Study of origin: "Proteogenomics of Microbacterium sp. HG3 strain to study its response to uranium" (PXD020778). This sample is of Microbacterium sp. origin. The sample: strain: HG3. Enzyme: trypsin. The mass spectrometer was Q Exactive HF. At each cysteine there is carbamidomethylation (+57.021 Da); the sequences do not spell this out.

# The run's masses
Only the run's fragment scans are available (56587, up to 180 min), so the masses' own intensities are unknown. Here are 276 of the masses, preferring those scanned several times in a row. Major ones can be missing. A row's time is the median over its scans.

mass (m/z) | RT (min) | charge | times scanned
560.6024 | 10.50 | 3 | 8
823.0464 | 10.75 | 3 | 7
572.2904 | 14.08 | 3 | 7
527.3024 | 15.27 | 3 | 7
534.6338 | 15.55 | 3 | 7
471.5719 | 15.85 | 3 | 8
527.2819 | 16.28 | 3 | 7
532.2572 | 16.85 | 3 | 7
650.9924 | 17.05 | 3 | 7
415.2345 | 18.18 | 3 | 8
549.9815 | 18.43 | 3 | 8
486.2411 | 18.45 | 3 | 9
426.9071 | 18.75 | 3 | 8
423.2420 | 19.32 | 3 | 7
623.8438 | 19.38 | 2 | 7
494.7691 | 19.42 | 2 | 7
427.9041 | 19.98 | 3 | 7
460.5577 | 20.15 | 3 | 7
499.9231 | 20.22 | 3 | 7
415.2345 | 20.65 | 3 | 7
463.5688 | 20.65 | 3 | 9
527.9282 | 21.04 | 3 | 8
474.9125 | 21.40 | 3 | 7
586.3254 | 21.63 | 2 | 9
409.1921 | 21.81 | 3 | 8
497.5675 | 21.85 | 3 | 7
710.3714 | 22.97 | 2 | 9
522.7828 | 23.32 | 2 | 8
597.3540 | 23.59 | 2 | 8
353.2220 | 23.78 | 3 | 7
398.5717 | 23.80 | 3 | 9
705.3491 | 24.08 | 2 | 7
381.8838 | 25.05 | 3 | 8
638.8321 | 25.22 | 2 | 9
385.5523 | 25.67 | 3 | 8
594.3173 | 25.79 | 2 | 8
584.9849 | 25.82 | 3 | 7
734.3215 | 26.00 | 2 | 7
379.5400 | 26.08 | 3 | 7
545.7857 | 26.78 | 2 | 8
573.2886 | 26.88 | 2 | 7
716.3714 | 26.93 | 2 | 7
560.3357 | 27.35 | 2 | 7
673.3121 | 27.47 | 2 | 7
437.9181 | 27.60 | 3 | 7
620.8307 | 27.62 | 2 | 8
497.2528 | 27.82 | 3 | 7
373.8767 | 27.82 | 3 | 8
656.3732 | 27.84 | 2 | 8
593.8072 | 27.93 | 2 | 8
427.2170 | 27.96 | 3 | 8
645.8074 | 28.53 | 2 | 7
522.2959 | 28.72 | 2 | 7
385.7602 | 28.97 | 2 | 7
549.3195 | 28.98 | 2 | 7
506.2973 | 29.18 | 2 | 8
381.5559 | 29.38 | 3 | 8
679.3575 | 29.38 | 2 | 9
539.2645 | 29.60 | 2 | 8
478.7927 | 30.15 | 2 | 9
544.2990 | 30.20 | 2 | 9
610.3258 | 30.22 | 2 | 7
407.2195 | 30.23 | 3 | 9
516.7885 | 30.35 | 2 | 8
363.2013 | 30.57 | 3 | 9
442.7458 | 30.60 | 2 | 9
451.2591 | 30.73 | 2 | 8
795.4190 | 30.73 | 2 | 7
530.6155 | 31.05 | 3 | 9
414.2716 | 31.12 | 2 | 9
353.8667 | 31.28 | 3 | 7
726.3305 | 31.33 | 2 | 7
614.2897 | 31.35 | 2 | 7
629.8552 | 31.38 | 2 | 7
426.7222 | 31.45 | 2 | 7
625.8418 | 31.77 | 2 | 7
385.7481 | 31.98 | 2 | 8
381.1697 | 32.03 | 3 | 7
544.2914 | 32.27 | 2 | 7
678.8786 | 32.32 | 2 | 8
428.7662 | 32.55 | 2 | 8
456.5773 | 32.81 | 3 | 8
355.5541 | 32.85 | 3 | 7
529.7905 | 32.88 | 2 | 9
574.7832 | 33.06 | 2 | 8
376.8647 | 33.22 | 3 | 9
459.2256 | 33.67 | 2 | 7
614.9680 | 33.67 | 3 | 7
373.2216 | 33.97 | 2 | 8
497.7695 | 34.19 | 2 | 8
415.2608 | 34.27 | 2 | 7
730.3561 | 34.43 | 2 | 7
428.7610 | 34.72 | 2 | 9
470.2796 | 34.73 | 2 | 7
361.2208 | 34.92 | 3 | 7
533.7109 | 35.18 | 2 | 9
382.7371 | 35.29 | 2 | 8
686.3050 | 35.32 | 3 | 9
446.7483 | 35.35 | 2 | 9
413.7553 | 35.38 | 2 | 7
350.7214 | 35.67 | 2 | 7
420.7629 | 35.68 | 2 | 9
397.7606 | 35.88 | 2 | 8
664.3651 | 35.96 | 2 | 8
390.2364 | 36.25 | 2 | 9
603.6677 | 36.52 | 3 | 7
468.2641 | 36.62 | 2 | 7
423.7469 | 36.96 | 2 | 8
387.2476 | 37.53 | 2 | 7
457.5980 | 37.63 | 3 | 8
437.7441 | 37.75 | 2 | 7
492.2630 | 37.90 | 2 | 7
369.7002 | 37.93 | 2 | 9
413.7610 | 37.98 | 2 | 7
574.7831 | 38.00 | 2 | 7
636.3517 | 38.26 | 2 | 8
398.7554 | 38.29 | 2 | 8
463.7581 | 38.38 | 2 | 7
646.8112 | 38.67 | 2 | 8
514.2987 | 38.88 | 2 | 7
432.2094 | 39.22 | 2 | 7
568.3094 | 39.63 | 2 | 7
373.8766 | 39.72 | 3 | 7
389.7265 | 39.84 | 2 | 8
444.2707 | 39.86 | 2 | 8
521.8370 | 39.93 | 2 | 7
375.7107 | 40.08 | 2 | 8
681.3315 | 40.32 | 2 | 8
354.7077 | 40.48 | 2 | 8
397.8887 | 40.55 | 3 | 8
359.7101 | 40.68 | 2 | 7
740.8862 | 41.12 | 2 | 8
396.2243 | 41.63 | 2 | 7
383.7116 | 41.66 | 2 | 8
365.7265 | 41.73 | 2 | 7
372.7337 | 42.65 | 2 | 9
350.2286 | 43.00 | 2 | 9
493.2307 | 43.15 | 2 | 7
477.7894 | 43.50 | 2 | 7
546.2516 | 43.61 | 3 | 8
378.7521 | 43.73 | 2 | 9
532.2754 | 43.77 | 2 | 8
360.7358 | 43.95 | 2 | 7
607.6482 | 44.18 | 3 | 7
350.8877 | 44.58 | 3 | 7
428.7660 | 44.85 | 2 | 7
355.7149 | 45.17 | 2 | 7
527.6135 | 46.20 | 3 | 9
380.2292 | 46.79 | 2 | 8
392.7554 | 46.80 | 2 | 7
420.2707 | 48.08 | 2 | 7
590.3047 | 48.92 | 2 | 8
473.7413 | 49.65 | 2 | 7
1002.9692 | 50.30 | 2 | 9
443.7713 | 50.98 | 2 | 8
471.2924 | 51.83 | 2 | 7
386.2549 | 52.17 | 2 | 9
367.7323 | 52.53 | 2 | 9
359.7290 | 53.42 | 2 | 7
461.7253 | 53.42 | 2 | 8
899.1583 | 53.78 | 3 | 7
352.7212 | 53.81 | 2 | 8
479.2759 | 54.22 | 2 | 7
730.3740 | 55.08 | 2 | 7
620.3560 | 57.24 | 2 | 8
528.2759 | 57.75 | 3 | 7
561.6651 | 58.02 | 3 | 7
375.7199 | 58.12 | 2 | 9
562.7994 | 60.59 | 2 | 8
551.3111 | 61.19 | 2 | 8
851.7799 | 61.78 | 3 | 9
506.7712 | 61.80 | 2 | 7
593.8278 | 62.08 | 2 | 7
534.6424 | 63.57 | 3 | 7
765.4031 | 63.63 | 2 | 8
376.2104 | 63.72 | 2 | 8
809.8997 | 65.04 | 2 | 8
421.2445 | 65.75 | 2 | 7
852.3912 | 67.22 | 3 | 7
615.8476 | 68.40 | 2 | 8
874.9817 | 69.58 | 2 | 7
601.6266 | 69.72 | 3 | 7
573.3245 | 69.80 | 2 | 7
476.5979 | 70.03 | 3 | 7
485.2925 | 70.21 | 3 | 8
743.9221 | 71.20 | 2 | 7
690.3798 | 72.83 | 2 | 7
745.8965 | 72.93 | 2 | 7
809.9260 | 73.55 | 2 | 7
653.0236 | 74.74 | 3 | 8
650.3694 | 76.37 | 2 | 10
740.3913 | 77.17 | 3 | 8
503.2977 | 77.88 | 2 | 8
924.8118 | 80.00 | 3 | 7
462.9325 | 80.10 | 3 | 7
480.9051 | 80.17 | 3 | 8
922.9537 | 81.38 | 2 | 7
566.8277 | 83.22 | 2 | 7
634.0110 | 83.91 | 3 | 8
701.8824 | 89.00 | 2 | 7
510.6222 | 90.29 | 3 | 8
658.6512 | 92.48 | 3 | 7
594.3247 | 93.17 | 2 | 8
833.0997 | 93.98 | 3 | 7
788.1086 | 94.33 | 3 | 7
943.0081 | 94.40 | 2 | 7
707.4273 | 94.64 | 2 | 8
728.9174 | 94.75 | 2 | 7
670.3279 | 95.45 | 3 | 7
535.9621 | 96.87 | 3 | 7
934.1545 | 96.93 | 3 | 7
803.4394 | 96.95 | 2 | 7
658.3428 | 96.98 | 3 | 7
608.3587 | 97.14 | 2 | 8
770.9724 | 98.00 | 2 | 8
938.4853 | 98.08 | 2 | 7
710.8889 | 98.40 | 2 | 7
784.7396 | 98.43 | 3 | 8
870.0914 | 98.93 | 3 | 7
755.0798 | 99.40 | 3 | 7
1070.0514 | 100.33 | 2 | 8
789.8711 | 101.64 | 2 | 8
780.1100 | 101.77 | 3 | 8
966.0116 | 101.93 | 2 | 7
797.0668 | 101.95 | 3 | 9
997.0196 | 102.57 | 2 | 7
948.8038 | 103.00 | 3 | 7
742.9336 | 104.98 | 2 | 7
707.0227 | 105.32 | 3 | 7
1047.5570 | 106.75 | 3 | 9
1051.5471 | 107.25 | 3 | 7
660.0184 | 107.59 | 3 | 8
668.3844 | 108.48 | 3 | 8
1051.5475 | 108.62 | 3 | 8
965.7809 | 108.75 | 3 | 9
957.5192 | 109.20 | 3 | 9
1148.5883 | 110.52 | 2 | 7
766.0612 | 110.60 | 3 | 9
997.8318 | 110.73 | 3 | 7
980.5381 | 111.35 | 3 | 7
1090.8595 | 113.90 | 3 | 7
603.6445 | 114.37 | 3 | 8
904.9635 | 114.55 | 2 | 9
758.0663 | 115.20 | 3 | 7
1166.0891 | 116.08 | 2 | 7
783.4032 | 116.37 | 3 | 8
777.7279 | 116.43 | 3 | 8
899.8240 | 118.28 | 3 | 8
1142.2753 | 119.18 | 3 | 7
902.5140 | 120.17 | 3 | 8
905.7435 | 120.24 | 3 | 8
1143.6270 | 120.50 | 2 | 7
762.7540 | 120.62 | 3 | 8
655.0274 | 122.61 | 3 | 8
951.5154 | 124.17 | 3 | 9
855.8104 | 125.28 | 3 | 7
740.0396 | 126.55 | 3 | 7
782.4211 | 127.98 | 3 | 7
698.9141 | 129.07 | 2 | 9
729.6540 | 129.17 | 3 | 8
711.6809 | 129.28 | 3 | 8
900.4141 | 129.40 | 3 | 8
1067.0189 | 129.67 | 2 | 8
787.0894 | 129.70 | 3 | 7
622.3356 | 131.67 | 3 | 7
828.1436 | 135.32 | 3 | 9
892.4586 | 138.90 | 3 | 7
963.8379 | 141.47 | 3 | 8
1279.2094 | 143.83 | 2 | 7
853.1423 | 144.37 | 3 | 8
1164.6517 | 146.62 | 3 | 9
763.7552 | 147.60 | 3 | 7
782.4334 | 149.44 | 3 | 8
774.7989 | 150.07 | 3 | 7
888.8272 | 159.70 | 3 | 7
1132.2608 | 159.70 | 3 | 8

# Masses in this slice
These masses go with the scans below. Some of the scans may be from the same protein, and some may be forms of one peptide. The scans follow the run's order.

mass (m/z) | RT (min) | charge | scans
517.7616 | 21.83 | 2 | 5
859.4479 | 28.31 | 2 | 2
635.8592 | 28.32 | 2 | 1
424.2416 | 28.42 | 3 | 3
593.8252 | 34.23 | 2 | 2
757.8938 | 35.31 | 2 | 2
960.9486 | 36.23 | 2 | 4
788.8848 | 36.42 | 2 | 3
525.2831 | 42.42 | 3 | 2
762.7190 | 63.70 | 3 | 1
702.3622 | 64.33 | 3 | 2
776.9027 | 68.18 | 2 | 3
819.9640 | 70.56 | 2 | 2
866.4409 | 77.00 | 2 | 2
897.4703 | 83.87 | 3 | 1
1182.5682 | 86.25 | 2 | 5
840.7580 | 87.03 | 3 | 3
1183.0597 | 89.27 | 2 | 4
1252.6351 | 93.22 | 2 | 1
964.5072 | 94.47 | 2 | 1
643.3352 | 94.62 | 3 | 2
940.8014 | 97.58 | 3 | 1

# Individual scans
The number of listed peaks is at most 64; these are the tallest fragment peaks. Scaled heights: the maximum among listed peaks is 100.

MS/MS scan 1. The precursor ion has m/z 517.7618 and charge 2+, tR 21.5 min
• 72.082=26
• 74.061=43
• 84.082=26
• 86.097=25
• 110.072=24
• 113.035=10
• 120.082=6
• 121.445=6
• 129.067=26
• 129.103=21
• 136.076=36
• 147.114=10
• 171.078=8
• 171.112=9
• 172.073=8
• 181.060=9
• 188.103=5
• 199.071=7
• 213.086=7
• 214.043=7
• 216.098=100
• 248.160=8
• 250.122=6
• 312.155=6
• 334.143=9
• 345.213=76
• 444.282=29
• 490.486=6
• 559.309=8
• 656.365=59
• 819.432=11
Candidate: TNYPDVPTK
Reliability: high, 99%
Source protein: Glutamate ABC transporter substrate-binding protein (NMQ05_06635, A0ACD4BA15, Microbacterium maritypicum)
Peak assignments: {"imm(V)": 72.082, "a1": 74.061, "imm(K-17)": 84.082, "y1-18": 129.103, "imm(Y)": 136.076, "y1": 147.114, "a2": 188.103, "b2-17": 199.071, "internal PD": 213.086, "b2": 216.098, "y2": 248.160, "internal PDV": 312.155, "y3": 345.213, "y4": 444.282, "y5": 559.309, "y6": 656.365, "y7": 819.432}

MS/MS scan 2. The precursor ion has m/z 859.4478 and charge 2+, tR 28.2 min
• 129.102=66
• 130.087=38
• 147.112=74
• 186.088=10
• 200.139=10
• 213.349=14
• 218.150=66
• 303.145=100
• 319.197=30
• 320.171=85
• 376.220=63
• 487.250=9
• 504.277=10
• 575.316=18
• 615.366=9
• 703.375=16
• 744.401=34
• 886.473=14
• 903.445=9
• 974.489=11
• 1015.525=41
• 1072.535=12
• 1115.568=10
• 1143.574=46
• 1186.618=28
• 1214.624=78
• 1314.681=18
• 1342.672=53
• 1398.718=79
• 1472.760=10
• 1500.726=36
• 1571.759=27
Candidate: YRPVVEAAEGAAQGTAK
Reliability: high, 99%
Peak assignments: {"y1-18": 129.102, "y1-17": 130.087, "y1": 147.112, "internal QG": 186.088, "y2-18": 200.139, "y2": 218.150, "b2-17": 303.145, "y3": 319.197, "b2": 320.171, "y4": 376.220, "y5-17": 487.250, "y5": 504.277, "y6": 575.316, "b5": 615.366, "y8": 703.375, "b6": 744.401, "b8": 886.473, "y10": 903.445, "y11": 974.489, "b9": 1015.525, "b10": 1072.535, "b11": 1143.574, "a12": 1186.618, "b12": 1214.624, "a13": 1314.681, "b13": 1342.672, "y15": 1398.718, "b15": 1500.726, "b16": 1571.759}

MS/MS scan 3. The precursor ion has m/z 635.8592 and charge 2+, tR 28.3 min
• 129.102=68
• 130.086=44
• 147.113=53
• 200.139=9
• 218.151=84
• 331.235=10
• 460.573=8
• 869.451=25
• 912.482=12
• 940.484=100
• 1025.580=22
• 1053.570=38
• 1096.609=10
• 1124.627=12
Candidate: GADREVLGAAIAK
Reliability: fairly high, 90%
Source protein: Putative NAD(P)H nitroreductase (ydjA, A0A4Y4B1I1, Microbacterium maritypicum)
Peak assignments: {"y1-18": 129.102, "y1-17": 130.086, "y1": 147.113, "y2-18": 200.139, "y2": 218.151, "y3": 331.235, "b9": 869.451, "b10": 940.484, "a11": 1025.580, "b11": 1053.570}

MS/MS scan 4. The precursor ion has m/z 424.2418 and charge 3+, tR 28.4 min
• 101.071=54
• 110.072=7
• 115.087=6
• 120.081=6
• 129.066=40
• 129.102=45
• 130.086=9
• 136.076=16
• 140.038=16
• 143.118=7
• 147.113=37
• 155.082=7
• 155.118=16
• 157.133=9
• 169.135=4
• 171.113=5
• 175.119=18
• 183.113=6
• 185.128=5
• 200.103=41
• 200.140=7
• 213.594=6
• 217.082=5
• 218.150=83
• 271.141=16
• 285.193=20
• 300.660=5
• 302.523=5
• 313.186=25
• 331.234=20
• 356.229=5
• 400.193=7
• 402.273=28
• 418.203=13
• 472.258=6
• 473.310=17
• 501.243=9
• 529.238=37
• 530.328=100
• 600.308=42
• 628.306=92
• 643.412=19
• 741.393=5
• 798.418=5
The same neutral mass as scan 3, at another charge and at about the same time. Recurring here: that scan's y1, y2 and y3.
Candidate: GADREVLGAAIAK
Reliability: high, 99%
Source protein: Putative NAD(P)H nitroreductase (ydjA, A0A4Y4B1I1, Microbacterium maritypicum)
Peak assignments: {"a2": 101.071, "b2": 129.066, "y1-18": 129.102, "y1-17": 130.086, "internal LG-28": 143.118, "y1": 147.113, "internal AI-28": 157.133, "internal LG": 171.113, "internal AI": 185.128, "internal GAA": 200.103, "y2-18": 200.140, "y2": 218.150, "internal LGAA": 313.186, "y3": 331.234, "b4": 400.193, "y4": 402.273, "y5": 473.310, "a5": 501.243, "b5": 529.238, "y6": 530.328, "a6": 600.308, "b6": 628.306, "y7": 643.412, "b7": 741.393, "b8": 798.418}

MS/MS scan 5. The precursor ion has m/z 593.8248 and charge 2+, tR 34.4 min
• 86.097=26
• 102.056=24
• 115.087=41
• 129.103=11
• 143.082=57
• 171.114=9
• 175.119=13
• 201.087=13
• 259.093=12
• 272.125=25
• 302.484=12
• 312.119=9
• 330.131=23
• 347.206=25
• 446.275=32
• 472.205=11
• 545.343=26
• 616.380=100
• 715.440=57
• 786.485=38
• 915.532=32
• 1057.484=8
Candidate: AAEEAVAVVTAR
Reliability: high, 99%
Peak assignments: {"imm(E)": 102.056, "a2": 115.087, "b2": 143.082, "internal AV": 171.114, "y1": 175.119, "internal AE": 201.087, "internal EE": 259.093, "b3": 272.125, "internal AEE-18": 312.119, "internal AEE": 330.131, "y3": 347.206, "y4": 446.275, "b5": 472.205, "y5": 545.343, "y6": 616.380, "y8": 786.485, "y9": 915.532}

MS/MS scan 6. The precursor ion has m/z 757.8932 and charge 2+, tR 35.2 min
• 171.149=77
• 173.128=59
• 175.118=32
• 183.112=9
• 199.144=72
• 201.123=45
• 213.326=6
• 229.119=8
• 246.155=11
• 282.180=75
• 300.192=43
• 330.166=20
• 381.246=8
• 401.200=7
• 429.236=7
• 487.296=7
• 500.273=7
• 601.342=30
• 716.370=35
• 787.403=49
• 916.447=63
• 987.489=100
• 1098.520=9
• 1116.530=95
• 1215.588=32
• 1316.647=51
Candidate: VVTVEAEADNAAVAR
Reliability: high, 99%
Peak assignments: {"a2": 171.149, "internal VT-28": 173.128, "y1": 175.118, "internal VT-18": 183.112, "b2": 199.144, "internal VT": 201.123, "internal VE": 229.119, "y2": 246.155, "b3-18": 282.180, "b3": 300.192, "internal TVE": 330.166, "b4-18": 381.246, "internal TVEA": 401.200, "internal VTVE": 429.236, "y5": 487.296, "y6": 601.342, "y7": 716.370, "y8": 787.403, "y9": 916.447, "y10": 987.489, "y11-18": 1098.520, "y11": 1116.530, "y12": 1215.588, "y13": 1316.647}

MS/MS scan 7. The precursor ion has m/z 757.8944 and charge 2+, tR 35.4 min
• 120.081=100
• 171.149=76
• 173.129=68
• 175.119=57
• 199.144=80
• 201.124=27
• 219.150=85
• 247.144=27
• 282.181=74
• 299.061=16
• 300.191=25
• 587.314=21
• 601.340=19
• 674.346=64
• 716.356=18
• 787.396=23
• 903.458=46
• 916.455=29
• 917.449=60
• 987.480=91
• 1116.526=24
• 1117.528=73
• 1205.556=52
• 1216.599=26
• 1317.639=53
The same precursor as scan 6 and at about the same time. Recurring here: scan 6's b2, b3, y1, y6, y8, y9, y10 and y11.
Candidate: VVTVEAEADNAAVAR
Reliability: high, 99%
Peak assignments: {"a2": 171.149, "internal VT-28": 173.129, "y1": 175.119, "b2": 199.144, "internal VT": 201.124, "b3-18": 282.181, "b3": 300.191, "y6": 601.340, "y8": 787.396, "y9": 916.455, "y10": 987.480, "y11": 1116.526}

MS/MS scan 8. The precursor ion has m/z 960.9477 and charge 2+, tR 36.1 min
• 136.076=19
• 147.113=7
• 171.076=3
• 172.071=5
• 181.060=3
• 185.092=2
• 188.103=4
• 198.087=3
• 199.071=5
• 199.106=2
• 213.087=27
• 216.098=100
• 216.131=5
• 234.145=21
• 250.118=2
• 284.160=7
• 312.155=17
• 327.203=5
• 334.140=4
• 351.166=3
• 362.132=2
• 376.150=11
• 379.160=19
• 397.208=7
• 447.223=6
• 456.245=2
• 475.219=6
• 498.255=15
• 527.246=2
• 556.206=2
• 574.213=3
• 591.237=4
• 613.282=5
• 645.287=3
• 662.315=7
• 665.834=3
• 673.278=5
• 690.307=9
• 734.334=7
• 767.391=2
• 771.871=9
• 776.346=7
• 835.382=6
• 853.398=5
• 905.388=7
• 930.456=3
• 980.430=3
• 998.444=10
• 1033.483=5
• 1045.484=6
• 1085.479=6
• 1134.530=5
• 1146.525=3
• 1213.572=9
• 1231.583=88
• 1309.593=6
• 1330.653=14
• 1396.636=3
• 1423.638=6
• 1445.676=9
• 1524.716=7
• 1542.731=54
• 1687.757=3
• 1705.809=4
Against scan 1, this peptide measures about 886.37 Da heavier. Shared peaks include that scan's b2 and y1. Shifted by that mass: that scan's y2 to 1134.530 (y9 here), y3 to 1231.583 (y10 here), y4 to 1330.653 (y11 here), y5 to 1445.676 (y12 here), y6 to 1542.731 (y13 here).
Candidate: TNYPDVPTKEYDTYSK
Reliability: high, 99%
Source protein: Glutamate ABC transporter substrate-binding protein (NMQ05_06635, A0ACD4BA15, Microbacterium maritypicum)
Peak assignments: {"imm(Y)": 136.076, "y1": 147.113, "internal PD-28": 185.092, "a2": 188.103, "b2-18": 198.087, "b2-17": 199.071, "internal PT": 199.106, "internal PD": 213.087, "b2": 216.098, "y2-18": 216.131, "y2": 234.145, "internal PDV": 312.155, "internal PTK": 327.203, "a3": 351.166, "b3-17": 362.132, "internal YPD": 376.150, "b3": 379.160, "y3": 397.208, "internal PTKE": 456.245, "internal YPDV": 475.219, "y4": 498.255, "b5-17": 574.213, "b5": 591.237, "y5": 613.282, "a6": 662.315, "y11^2": 665.834, "b6-17": 673.278, "b6": 690.307, "internal PTKEYD": 734.334, "y13^2": 771.871, "y6": 776.346, "y14^2": 853.398, "y7": 905.388, "y8": 1033.483, "y9": 1134.530, "y10-18": 1213.572, "y10": 1231.583, "y11": 1330.653, "b12": 1423.638, "y12": 1445.676, "y13": 1542.731, "b14": 1687.757, "y14": 1705.809}

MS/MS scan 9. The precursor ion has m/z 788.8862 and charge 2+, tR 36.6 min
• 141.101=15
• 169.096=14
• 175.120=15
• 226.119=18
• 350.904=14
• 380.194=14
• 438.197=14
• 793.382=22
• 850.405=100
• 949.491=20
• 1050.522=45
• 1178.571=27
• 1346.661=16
Candidate: ETPAGATVGPDSVGYR
Reliability: fairly high, 90%
Peak assignments: {"internal PA-28": 141.101, "internal PA": 169.096, "y1": 175.120, "internal PAG": 226.119, "b5-18": 438.197, "y7": 793.382, "y8": 850.405, "y9": 949.491, "y10": 1050.522, "y12": 1178.571, "y14": 1346.661}

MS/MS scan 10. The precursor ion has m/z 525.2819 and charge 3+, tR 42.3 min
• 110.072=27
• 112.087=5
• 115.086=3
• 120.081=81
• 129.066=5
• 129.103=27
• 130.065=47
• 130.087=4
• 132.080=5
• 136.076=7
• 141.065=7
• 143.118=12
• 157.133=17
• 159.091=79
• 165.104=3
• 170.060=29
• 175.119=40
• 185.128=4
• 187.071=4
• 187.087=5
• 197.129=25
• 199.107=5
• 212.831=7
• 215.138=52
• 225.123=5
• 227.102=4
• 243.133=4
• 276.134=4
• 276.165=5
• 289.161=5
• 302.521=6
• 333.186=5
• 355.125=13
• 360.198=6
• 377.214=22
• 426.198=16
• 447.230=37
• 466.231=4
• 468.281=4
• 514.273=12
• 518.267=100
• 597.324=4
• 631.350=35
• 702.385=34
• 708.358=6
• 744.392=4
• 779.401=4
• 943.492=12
Candidate: PEKIEFQAIASANR
Reliability: high, 99%
Source protein: Glutamate ABC transporter substrate-binding protein (NMQ05_06635, A0ACD4BA15, Microbacterium maritypicum)
Peak assignments: {"imm(R-17)": 112.087, "imm(F)": 120.081, "internal AI-28": 157.133, "y1": 175.119, "internal AI": 185.128, "a2": 199.107, "internal IE-28": 215.138, "internal IE-18": 225.123, "b2": 227.102, "internal IE": 243.133, "internal FQ": 276.134, "y2": 289.161, "y3": 360.198, "y4": 447.230, "b4": 468.281, "y5": 518.267, "b5": 597.324, "y6": 631.350, "y7": 702.385, "b6": 744.392, "b8": 943.492}

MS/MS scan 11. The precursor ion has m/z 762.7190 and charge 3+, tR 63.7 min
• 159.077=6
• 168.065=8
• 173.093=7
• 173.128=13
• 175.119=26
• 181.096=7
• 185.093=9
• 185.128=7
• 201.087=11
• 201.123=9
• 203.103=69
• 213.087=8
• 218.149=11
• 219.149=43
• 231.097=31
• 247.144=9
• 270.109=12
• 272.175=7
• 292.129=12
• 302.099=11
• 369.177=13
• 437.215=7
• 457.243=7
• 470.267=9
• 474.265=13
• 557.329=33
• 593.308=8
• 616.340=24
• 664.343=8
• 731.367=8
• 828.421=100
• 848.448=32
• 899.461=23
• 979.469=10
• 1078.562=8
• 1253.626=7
Candidate: GLHEGVAIAFTYQAPDAAPTTR
Reliability: fairly high, 90%
Source protein: WYL domain-containing protein (PWF71_08440, A0AAJ5VEC6, Microbacterium maritypicum)
Peak assignments: {"y1": 175.119, "internal PD-28": 185.093, "internal AI": 185.128, "internal TT": 203.103, "internal PD": 213.087, "internal YQ": 292.129, "b4": 437.215, "y4-17": 457.243, "y4": 474.265, "b6": 593.308, "y6": 616.340, "b7": 664.343, "y7": 731.367, "y8": 828.421, "y9": 899.461, "b11-18": 1078.562}

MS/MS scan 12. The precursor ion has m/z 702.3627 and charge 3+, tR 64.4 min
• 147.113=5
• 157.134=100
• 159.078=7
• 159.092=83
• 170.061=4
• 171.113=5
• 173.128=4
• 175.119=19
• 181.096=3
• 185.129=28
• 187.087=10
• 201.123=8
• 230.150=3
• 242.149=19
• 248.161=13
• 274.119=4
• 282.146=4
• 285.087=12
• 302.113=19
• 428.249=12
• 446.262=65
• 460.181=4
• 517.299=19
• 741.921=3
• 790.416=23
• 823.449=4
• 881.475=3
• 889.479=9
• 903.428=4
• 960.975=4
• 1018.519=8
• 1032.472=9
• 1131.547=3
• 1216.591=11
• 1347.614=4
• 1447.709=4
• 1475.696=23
Candidate: ALGAEQDRFVEVSWAPTTK
Reliability: high, 99%
Peak assignments: {"y1": 147.113, "a2": 157.134, "imm(W)": 159.092, "internal LG": 171.113, "b2": 185.129, "y2-18": 230.150, "b3": 242.149, "y2": 248.161, "internal SW": 274.119, "y4-18": 428.249, "y4": 446.262, "y5": 517.299, "y7": 790.416, "y8": 889.479, "y17^2": 960.975, "y9": 1018.519, "b11": 1216.591}

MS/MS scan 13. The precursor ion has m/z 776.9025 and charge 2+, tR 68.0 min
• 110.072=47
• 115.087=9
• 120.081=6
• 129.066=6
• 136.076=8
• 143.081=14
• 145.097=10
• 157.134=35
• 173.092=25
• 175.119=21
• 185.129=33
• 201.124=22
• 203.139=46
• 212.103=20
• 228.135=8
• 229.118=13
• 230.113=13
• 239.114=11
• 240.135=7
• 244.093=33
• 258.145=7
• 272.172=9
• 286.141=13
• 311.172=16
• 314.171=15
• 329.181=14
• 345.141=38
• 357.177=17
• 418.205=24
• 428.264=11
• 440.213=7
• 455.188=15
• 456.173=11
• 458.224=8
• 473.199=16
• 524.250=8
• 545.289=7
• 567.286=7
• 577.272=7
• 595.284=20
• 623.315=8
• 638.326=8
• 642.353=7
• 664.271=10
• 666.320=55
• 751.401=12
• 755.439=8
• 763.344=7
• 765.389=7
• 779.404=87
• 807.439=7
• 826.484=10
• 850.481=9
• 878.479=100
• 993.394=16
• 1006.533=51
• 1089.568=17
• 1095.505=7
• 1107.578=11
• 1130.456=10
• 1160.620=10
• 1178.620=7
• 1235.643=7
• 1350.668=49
Candidate: AAIDSHALVQTAGDLA
Reliability: high, 99%
Peak assignments: {"imm(H)": 110.072, "a2": 115.087, "internal AG": 129.066, "b2": 143.081, "internal TA-28": 145.097, "internal TA": 173.092, "y2-18": 185.129, "internal ID-28": 201.124, "y2": 203.139, "internal QT-18": 212.103, "internal VQ": 228.135, "internal ID": 229.118, "internal QT": 230.113, "internal AGD": 244.093, "internal GDL": 286.141, "internal VQT-18": 311.172, "internal VQT": 329.181, "internal TAGD": 345.141, "y4-18": 357.177, "b5-18": 440.213, "b5": 458.224, "b11-18^2": 545.289, "a6": 567.286, "b6-18": 577.272, "b6": 595.284, "a7": 638.326, "b7": 666.320, "b8": 779.404, "a9": 850.481, "b9": 878.479, "b10": 1006.533, "b11-18": 1089.568, "b11": 1107.578, "b12": 1178.620, "b13": 1235.643, "b14": 1350.668}
Another precursor seems to contribute: HTQLQENFGANM[Oxidation]LAIVDGVPR (3+, m/z 776.06): y1 175.119, b2 239.114, y2 272.172, y4 428.264, y6 642.353, y7 755.439, y8 826.484

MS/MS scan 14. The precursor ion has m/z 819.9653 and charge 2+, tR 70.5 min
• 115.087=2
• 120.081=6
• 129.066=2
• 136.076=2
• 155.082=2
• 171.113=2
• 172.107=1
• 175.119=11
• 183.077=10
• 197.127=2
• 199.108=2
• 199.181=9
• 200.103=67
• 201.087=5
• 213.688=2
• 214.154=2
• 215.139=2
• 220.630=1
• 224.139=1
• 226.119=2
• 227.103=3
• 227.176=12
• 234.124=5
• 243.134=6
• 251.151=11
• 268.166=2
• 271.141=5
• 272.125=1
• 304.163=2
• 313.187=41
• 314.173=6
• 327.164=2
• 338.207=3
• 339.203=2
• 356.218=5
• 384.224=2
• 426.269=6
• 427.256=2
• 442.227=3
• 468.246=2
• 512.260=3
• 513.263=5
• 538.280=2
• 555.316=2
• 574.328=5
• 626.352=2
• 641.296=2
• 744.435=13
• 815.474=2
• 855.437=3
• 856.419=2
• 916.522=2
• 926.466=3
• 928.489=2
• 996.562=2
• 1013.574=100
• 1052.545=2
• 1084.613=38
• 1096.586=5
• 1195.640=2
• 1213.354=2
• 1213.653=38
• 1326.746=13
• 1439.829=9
Candidate: AQLLEAPTAGLSAQLR
Reliability: high, 99%
Peak assignments: {"internal AG": 129.066, "internal GL": 171.113, "a2": 172.107, "y1": 175.119, "b2-17": 183.077, "internal PT": 199.108, "internal LL-28": 199.181, "b2": 200.103, "internal EA": 201.087, "internal LE-28": 215.139, "internal LL": 227.176, "internal LE": 243.134, "b3": 313.187, "internal LEA": 314.173, "internal PTAG": 327.164, "internal LLE-18": 338.207, "internal LLE": 356.218, "b4": 426.269, "internal LLEA": 427.256, "b5": 555.316, "y5": 574.328, "b6": 626.352, "y7": 744.435, "y8": 815.474, "y9": 916.522, "y10": 1013.574, "y11": 1084.613, "y12-18": 1195.640, "y12": 1213.653, "y13": 1326.746, "y14": 1439.829}

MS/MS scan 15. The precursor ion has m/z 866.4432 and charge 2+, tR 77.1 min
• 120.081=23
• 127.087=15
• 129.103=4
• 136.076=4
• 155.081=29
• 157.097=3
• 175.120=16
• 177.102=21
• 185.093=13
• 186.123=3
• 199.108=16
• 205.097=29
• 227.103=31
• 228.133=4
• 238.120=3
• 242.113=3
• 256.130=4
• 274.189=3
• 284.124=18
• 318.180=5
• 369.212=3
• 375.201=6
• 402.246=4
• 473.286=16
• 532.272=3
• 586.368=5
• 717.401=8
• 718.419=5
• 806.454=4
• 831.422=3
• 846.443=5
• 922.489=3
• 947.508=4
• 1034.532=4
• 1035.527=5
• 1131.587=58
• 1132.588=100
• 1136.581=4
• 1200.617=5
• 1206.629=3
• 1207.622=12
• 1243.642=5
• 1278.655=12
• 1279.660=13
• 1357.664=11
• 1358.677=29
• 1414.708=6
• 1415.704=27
Candidate: GFLGPEPSTEMIAQVR
Reliability: high, 99%
Peak assignments: {"imm(F)": 120.081, "y1": 175.120, "a2": 177.102, "b2": 205.097, "y2": 274.189, "internal GPE": 284.124, "b3": 318.180, "b4": 375.201, "y3": 402.246, "y4": 473.286, "y5": 586.368, "y6": 717.401, "y7": 846.443, "y8": 947.508, "y9": 1034.532, "y9 M+1": 1035.527, "y10": 1131.587, "y12": 1357.664, "y13": 1414.708}

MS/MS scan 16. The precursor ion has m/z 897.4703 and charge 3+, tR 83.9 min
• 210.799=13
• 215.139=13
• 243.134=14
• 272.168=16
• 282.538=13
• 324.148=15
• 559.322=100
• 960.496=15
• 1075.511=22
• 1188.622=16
Candidate: ELVHWHKPFTQVLDWTNPPFAK
Reliability: very low, 30%
Alternative assignments: ELVHWHKPFTQVIDWTNPPFAK - very low, 30%
Leucine and isoleucine cannot be told apart here.
Peak assignments (best match): {"a2": 215.139, "b2": 243.134, "internal HW": 324.148, "y5": 559.322, "y8": 960.496, "y9": 1075.511, "y10": 1188.622}

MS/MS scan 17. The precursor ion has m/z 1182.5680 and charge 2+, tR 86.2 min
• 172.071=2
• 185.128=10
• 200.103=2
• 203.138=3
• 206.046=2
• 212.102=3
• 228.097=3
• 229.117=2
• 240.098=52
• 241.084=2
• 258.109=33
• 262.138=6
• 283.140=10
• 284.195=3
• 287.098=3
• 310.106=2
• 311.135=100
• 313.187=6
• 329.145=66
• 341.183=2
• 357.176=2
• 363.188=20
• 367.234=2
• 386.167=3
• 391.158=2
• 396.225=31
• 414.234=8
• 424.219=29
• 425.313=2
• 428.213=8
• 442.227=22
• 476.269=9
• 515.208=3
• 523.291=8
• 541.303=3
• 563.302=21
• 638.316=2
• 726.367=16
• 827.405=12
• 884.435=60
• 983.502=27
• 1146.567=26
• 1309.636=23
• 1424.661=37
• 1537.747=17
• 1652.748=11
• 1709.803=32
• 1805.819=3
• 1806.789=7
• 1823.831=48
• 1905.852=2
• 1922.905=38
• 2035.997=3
Candidate: EQAIVNGDIDYYVGTYSITDK
Reliability: high, 99%
Source protein: Glutamate ABC transporter substrate-binding protein (NMQ05_06635, A0ACD4BA15, Microbacterium maritypicum)
Peak assignments: {"internal NG": 172.071, "internal AI": 185.128, "internal QA": 200.103, "internal DI": 229.117, "b2-18": 240.098, "b2-17": 241.084, "b2": 258.109, "y2": 262.138, "internal AIV": 284.195, "internal NGD": 287.098, "b3-18": 311.135, "internal QAI": 313.187, "b3": 329.145, "y3": 363.188, "internal VNGD": 386.167, "a4": 414.234, "b4-18": 424.219, "b4": 442.227, "y4": 476.269, "b5-18": 523.291, "b5": 541.303, "y5": 563.302, "b6-17": 638.316, "y6": 726.367, "b8": 827.405, "y8": 884.435, "y9": 983.502, "y10": 1146.567, "y11": 1309.636, "y12": 1424.661, "y14": 1652.748, "y15": 1709.803, "y16-18": 1805.819, "y16-17": 1806.789, "y16": 1823.831, "y17-17": 1905.852, "y17": 1922.905, "y18": 2035.997}

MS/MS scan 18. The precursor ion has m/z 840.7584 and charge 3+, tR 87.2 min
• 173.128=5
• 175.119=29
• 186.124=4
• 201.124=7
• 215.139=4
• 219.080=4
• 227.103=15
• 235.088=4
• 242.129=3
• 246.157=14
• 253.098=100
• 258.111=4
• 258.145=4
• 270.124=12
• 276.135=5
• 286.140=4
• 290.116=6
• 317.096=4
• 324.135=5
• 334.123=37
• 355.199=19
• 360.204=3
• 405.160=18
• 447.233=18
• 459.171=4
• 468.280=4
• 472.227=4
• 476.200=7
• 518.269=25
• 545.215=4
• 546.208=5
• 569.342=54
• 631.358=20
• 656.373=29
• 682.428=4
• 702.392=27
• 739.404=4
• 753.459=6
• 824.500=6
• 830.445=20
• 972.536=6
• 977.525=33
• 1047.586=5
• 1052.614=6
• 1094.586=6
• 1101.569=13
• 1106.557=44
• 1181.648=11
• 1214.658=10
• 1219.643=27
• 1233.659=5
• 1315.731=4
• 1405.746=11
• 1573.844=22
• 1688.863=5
Against scan 10, this peptide measures about 946.43 Da heavier. Shared peaks include scan 10's y1, y3, y4, y5, y6 and y7.
Candidate: WM[Oxidation]AASLGVDPEKIEFQAIASANR
Reliability: high, 99%
Source protein: Glutamate ABC transporter substrate-binding protein (NMQ05_06635, A0ACD4BA15, Microbacterium maritypicum)
Peak assignments: {"internal SL-28": 173.128, "y1": 175.119, "internal SL": 201.124, "internal M[Oxidation]A": 219.080, "internal PE": 227.103, "internal EK": 258.145, "b2-64": 270.124, "internal FQ": 276.135, "internal M[Oxidation]AA": 290.116, "b2": 334.123, "internal PEK": 355.199, "y3": 360.204, "b3": 405.160, "y4": 447.233, "internal PEKI": 468.280, "b4": 476.200, "y5": 518.269, "b5-18": 545.215, "y6": 631.358, "y7": 702.392, "y8": 830.445, "y9": 977.525, "y10": 1106.557, "y11": 1219.643, "y14": 1573.844, "y15": 1688.863}

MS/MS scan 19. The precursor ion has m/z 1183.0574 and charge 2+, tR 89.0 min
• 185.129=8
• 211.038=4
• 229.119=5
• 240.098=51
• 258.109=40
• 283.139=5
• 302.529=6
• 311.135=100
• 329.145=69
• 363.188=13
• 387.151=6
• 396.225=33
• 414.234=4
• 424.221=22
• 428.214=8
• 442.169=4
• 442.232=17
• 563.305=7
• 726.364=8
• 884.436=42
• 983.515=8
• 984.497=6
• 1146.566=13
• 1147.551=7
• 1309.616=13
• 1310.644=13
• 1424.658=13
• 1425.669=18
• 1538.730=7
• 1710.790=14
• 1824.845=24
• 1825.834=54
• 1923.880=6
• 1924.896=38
Candidate: EQAIVN[Deamidated]GDIDYYVGTYSITDK
Reliability: low, 40%
Source protein: Glutamate ABC transporter substrate-binding protein (NMQ05_06635, A0ACD4BA15, Microbacterium maritypicum), if the peptide is right
Peak assignments: {"internal AI": 185.129, "internal DI": 229.119, "b2-18": 240.098, "b2": 258.109, "b3-18": 311.135, "b3": 329.145, "y3": 363.188, "internal VN[Deamidated]GD": 387.151, "a4": 414.234, "b4-18": 424.221, "b4": 442.232, "y5": 563.305, "y6": 726.364, "y8": 884.436, "y9": 983.515, "y10": 1146.566, "y11": 1309.616, "y12": 1424.658, "y12 M+1": 1425.669, "b14": 1538.730, "y16": 1824.845, "y17": 1923.880}

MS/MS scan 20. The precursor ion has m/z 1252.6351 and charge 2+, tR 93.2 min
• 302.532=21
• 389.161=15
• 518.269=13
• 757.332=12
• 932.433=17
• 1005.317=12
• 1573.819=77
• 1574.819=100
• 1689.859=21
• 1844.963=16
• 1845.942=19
Compared with scan 18, the neutral mass is about 16.00 Da lighter. Recurring here: scan 18's y5 and y14. Moved by the same mass: scan 18's b3 to 389.161.
Candidate: WMAASLGVDPEKIEFQAIASANR
Reliability: low, 60%
Source protein: Glutamate ABC transporter substrate-binding protein (NMQ05_06635, A0ACD4BA15, Microbacterium maritypicum), if the peptide is right
Peak assignments: {"b3": 389.161, "y5": 518.269, "y14": 1573.819, "y14 M+1": 1574.819, "y17": 1844.963}

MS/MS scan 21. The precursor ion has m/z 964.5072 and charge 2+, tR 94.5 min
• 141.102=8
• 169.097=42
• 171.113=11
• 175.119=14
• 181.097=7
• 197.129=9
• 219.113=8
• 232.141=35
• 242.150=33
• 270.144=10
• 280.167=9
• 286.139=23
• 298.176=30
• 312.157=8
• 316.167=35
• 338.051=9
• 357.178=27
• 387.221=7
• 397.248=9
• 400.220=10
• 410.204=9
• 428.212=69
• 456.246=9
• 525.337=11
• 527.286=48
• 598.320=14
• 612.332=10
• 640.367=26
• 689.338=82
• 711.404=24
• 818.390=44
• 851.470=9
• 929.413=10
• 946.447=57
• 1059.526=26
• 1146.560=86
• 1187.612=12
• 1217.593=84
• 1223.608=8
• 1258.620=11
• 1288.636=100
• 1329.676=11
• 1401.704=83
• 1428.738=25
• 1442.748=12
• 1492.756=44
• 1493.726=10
Candidate: ADVAAVIAASLQEPCTVGR
Reliability: fairly high, 90%
Peak assignments: {"internal VA": 171.113, "y1": 175.119, "y2": 232.141, "internal LQ": 242.150, "b3": 286.139, "b4": 357.178, "a5": 400.220, "b5-18": 410.204, "b5": 428.212, "b6": 527.286, "b7": 640.367, "y6": 689.338, "b8": 711.404, "y7": 818.390, "b10-18": 851.470, "y8-17": 929.413, "y8": 946.447, "y9": 1059.526, "y10": 1146.560, "y11": 1217.593, "y12": 1288.636, "y13": 1401.704}

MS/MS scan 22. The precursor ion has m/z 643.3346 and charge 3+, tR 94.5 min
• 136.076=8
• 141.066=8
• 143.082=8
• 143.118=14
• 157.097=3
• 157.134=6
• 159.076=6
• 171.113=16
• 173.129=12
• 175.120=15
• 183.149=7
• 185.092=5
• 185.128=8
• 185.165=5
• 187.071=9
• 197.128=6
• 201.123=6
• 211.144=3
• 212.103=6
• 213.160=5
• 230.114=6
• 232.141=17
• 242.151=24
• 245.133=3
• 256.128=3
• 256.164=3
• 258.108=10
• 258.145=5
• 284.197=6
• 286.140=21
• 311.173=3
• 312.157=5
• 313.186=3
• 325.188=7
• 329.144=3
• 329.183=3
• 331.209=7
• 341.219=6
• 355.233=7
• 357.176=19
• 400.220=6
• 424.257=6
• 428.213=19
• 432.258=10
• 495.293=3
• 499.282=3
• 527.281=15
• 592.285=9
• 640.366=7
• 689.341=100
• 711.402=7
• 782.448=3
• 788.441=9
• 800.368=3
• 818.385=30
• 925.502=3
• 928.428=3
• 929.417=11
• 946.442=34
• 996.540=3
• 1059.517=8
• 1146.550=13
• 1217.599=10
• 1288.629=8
The same neutral mass as scan 21, in a different charge state and at about the same time. Shared peaks include scan 21's y2, y6, y7, y8, y9, y10, y11 and y12.
Candidate: ADVAAVIAASLQEPCTVGR
Reliability: high, 99%
Peak assignments: {"internal AA": 143.082, "internal VA-28": 143.118, "internal VG": 157.097, "internal IA-28": 157.134, "a2": 159.076, "internal VA": 171.113, "internal SL-28": 173.129, "y1": 175.120, "internal IA": 185.128, "internal VI-28": 185.165, "b2": 187.071, "internal SL": 201.123, "internal AAS-18": 212.103, "internal VI": 213.160, "internal AAS": 230.114, "y2": 232.141, "internal LQ": 242.151, "internal IAA": 256.164, "internal QE": 258.108, "a3": 258.145, "internal AVI": 284.197, "b3": 286.140, "a4": 329.183, "y3": 331.209, "internal VAAV": 341.219, "internal AAVI": 355.233, "b4": 357.176, "a5": 400.220, "b5": 428.213, "y4": 432.258, "b6": 527.281, "y5": 592.285, "b7": 640.366, "y6": 689.341, "b8": 711.402, "b9": 782.448, "y7-18": 800.368, "y7": 818.385, "y8-18": 928.428, "y8-17": 929.417, "y8": 946.442, "y9": 1059.517, "y10": 1146.550, "y11": 1217.599, "y12": 1288.629}

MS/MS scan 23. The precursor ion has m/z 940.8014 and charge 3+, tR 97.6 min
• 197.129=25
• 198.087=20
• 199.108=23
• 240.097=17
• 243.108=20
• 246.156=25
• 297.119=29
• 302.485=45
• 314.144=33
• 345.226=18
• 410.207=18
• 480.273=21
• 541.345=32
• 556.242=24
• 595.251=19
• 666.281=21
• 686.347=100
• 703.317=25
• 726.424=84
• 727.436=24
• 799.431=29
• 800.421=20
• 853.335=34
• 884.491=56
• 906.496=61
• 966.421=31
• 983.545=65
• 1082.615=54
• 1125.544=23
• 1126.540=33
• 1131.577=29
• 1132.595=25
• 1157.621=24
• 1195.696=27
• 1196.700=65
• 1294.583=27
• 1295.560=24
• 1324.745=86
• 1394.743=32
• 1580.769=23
Candidate: QNALSVIAVSDRGTMLDASSVFYMDK isolated at M+2
Reliability: low, 60%
Peak assignments: {"b2": 243.108, "b3-17": 297.119, "b3": 314.144, "b4-17": 410.207, "y4": 556.242, "y5": 703.317, "b7": 726.424, "b10": 983.545, "b14-18": 1394.743}

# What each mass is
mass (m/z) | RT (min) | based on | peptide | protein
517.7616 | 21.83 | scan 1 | TNYPDVPTK | Glutamate ABC transporter substrate-binding protein (A0ACD4BA15)
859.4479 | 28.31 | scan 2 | YRPVVEAAEGAAQGTAK | -
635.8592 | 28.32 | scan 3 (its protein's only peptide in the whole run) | GADREVLGAAIAK | ydjA (rests on one peptide)
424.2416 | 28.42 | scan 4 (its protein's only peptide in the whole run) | GADREVLGAAIAK | ydjA (rests on one peptide)
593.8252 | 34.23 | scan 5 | AAEEAVAVVTAR | -
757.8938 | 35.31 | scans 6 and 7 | VVTVEAEADNAAVAR | -
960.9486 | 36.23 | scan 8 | TNYPDVPTKEYDTYSK | Glutamate ABC transporter substrate-binding protein (A0ACD4BA15)
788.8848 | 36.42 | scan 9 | ETPAGATVGPDSVGYR | -
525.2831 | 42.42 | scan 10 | PEKIEFQAIASANR | Glutamate ABC transporter substrate-binding protein (A0ACD4BA15)
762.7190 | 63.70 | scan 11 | GLHEGVAIAFTYQAPDAAPTTR | WYL domain-containing protein (A0AAJ5VEC6)
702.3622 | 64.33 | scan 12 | ALGAEQDRFVEVSWAPTTK | -
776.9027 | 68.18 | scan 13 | AAIDSHALVQTAGDLA | -
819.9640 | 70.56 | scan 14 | AQLLEAPTAGLSAQLR | -
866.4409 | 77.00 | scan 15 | GFLGPEPSTEMIAQVR | -
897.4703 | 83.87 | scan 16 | ELVHWHKPFTQVLDWTNPPFAK (only a guess) | -
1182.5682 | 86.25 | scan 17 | EQAIVNGDIDYYVGTYSITDK | Glutamate ABC transporter substrate-binding protein (A0ACD4BA15)
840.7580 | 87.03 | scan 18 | WM[Oxidation]AASLGVDPEKIEFQAIASANR | Glutamate ABC transporter substrate-binding protein (A0ACD4BA15)
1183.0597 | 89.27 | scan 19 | EQAIVN[Deamidated]GDIDYYVGTYSITDK (only a guess) | Glutamate ABC transporter substrate-binding protein (A0ACD4BA15), if the peptide is right
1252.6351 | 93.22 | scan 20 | WMAASLGVDPEKIEFQAIASANR (uncertain) | Glutamate ABC transporter substrate-binding protein (A0ACD4BA15), if the peptide is right
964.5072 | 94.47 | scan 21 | ADVAAVIAASLQEPCTVGR | -
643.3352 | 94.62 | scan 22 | ADVAAVIAASLQEPCTVGR | -
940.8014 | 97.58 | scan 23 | QNALSVIAVSDRGTMLDASSVFYMDK isolated at M+2 (uncertain) | -

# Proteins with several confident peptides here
- Scans 1, 8, 10, 17 and 18: 5 peptides of Glutamate ABC transporter substrate-binding protein (NMQ05_06635, A0ACD4BA15, Microbacterium maritypicum). These scans cover residues 102-145 and 197-212 of its 305 residues. Scans 19 and 20 may belong here too.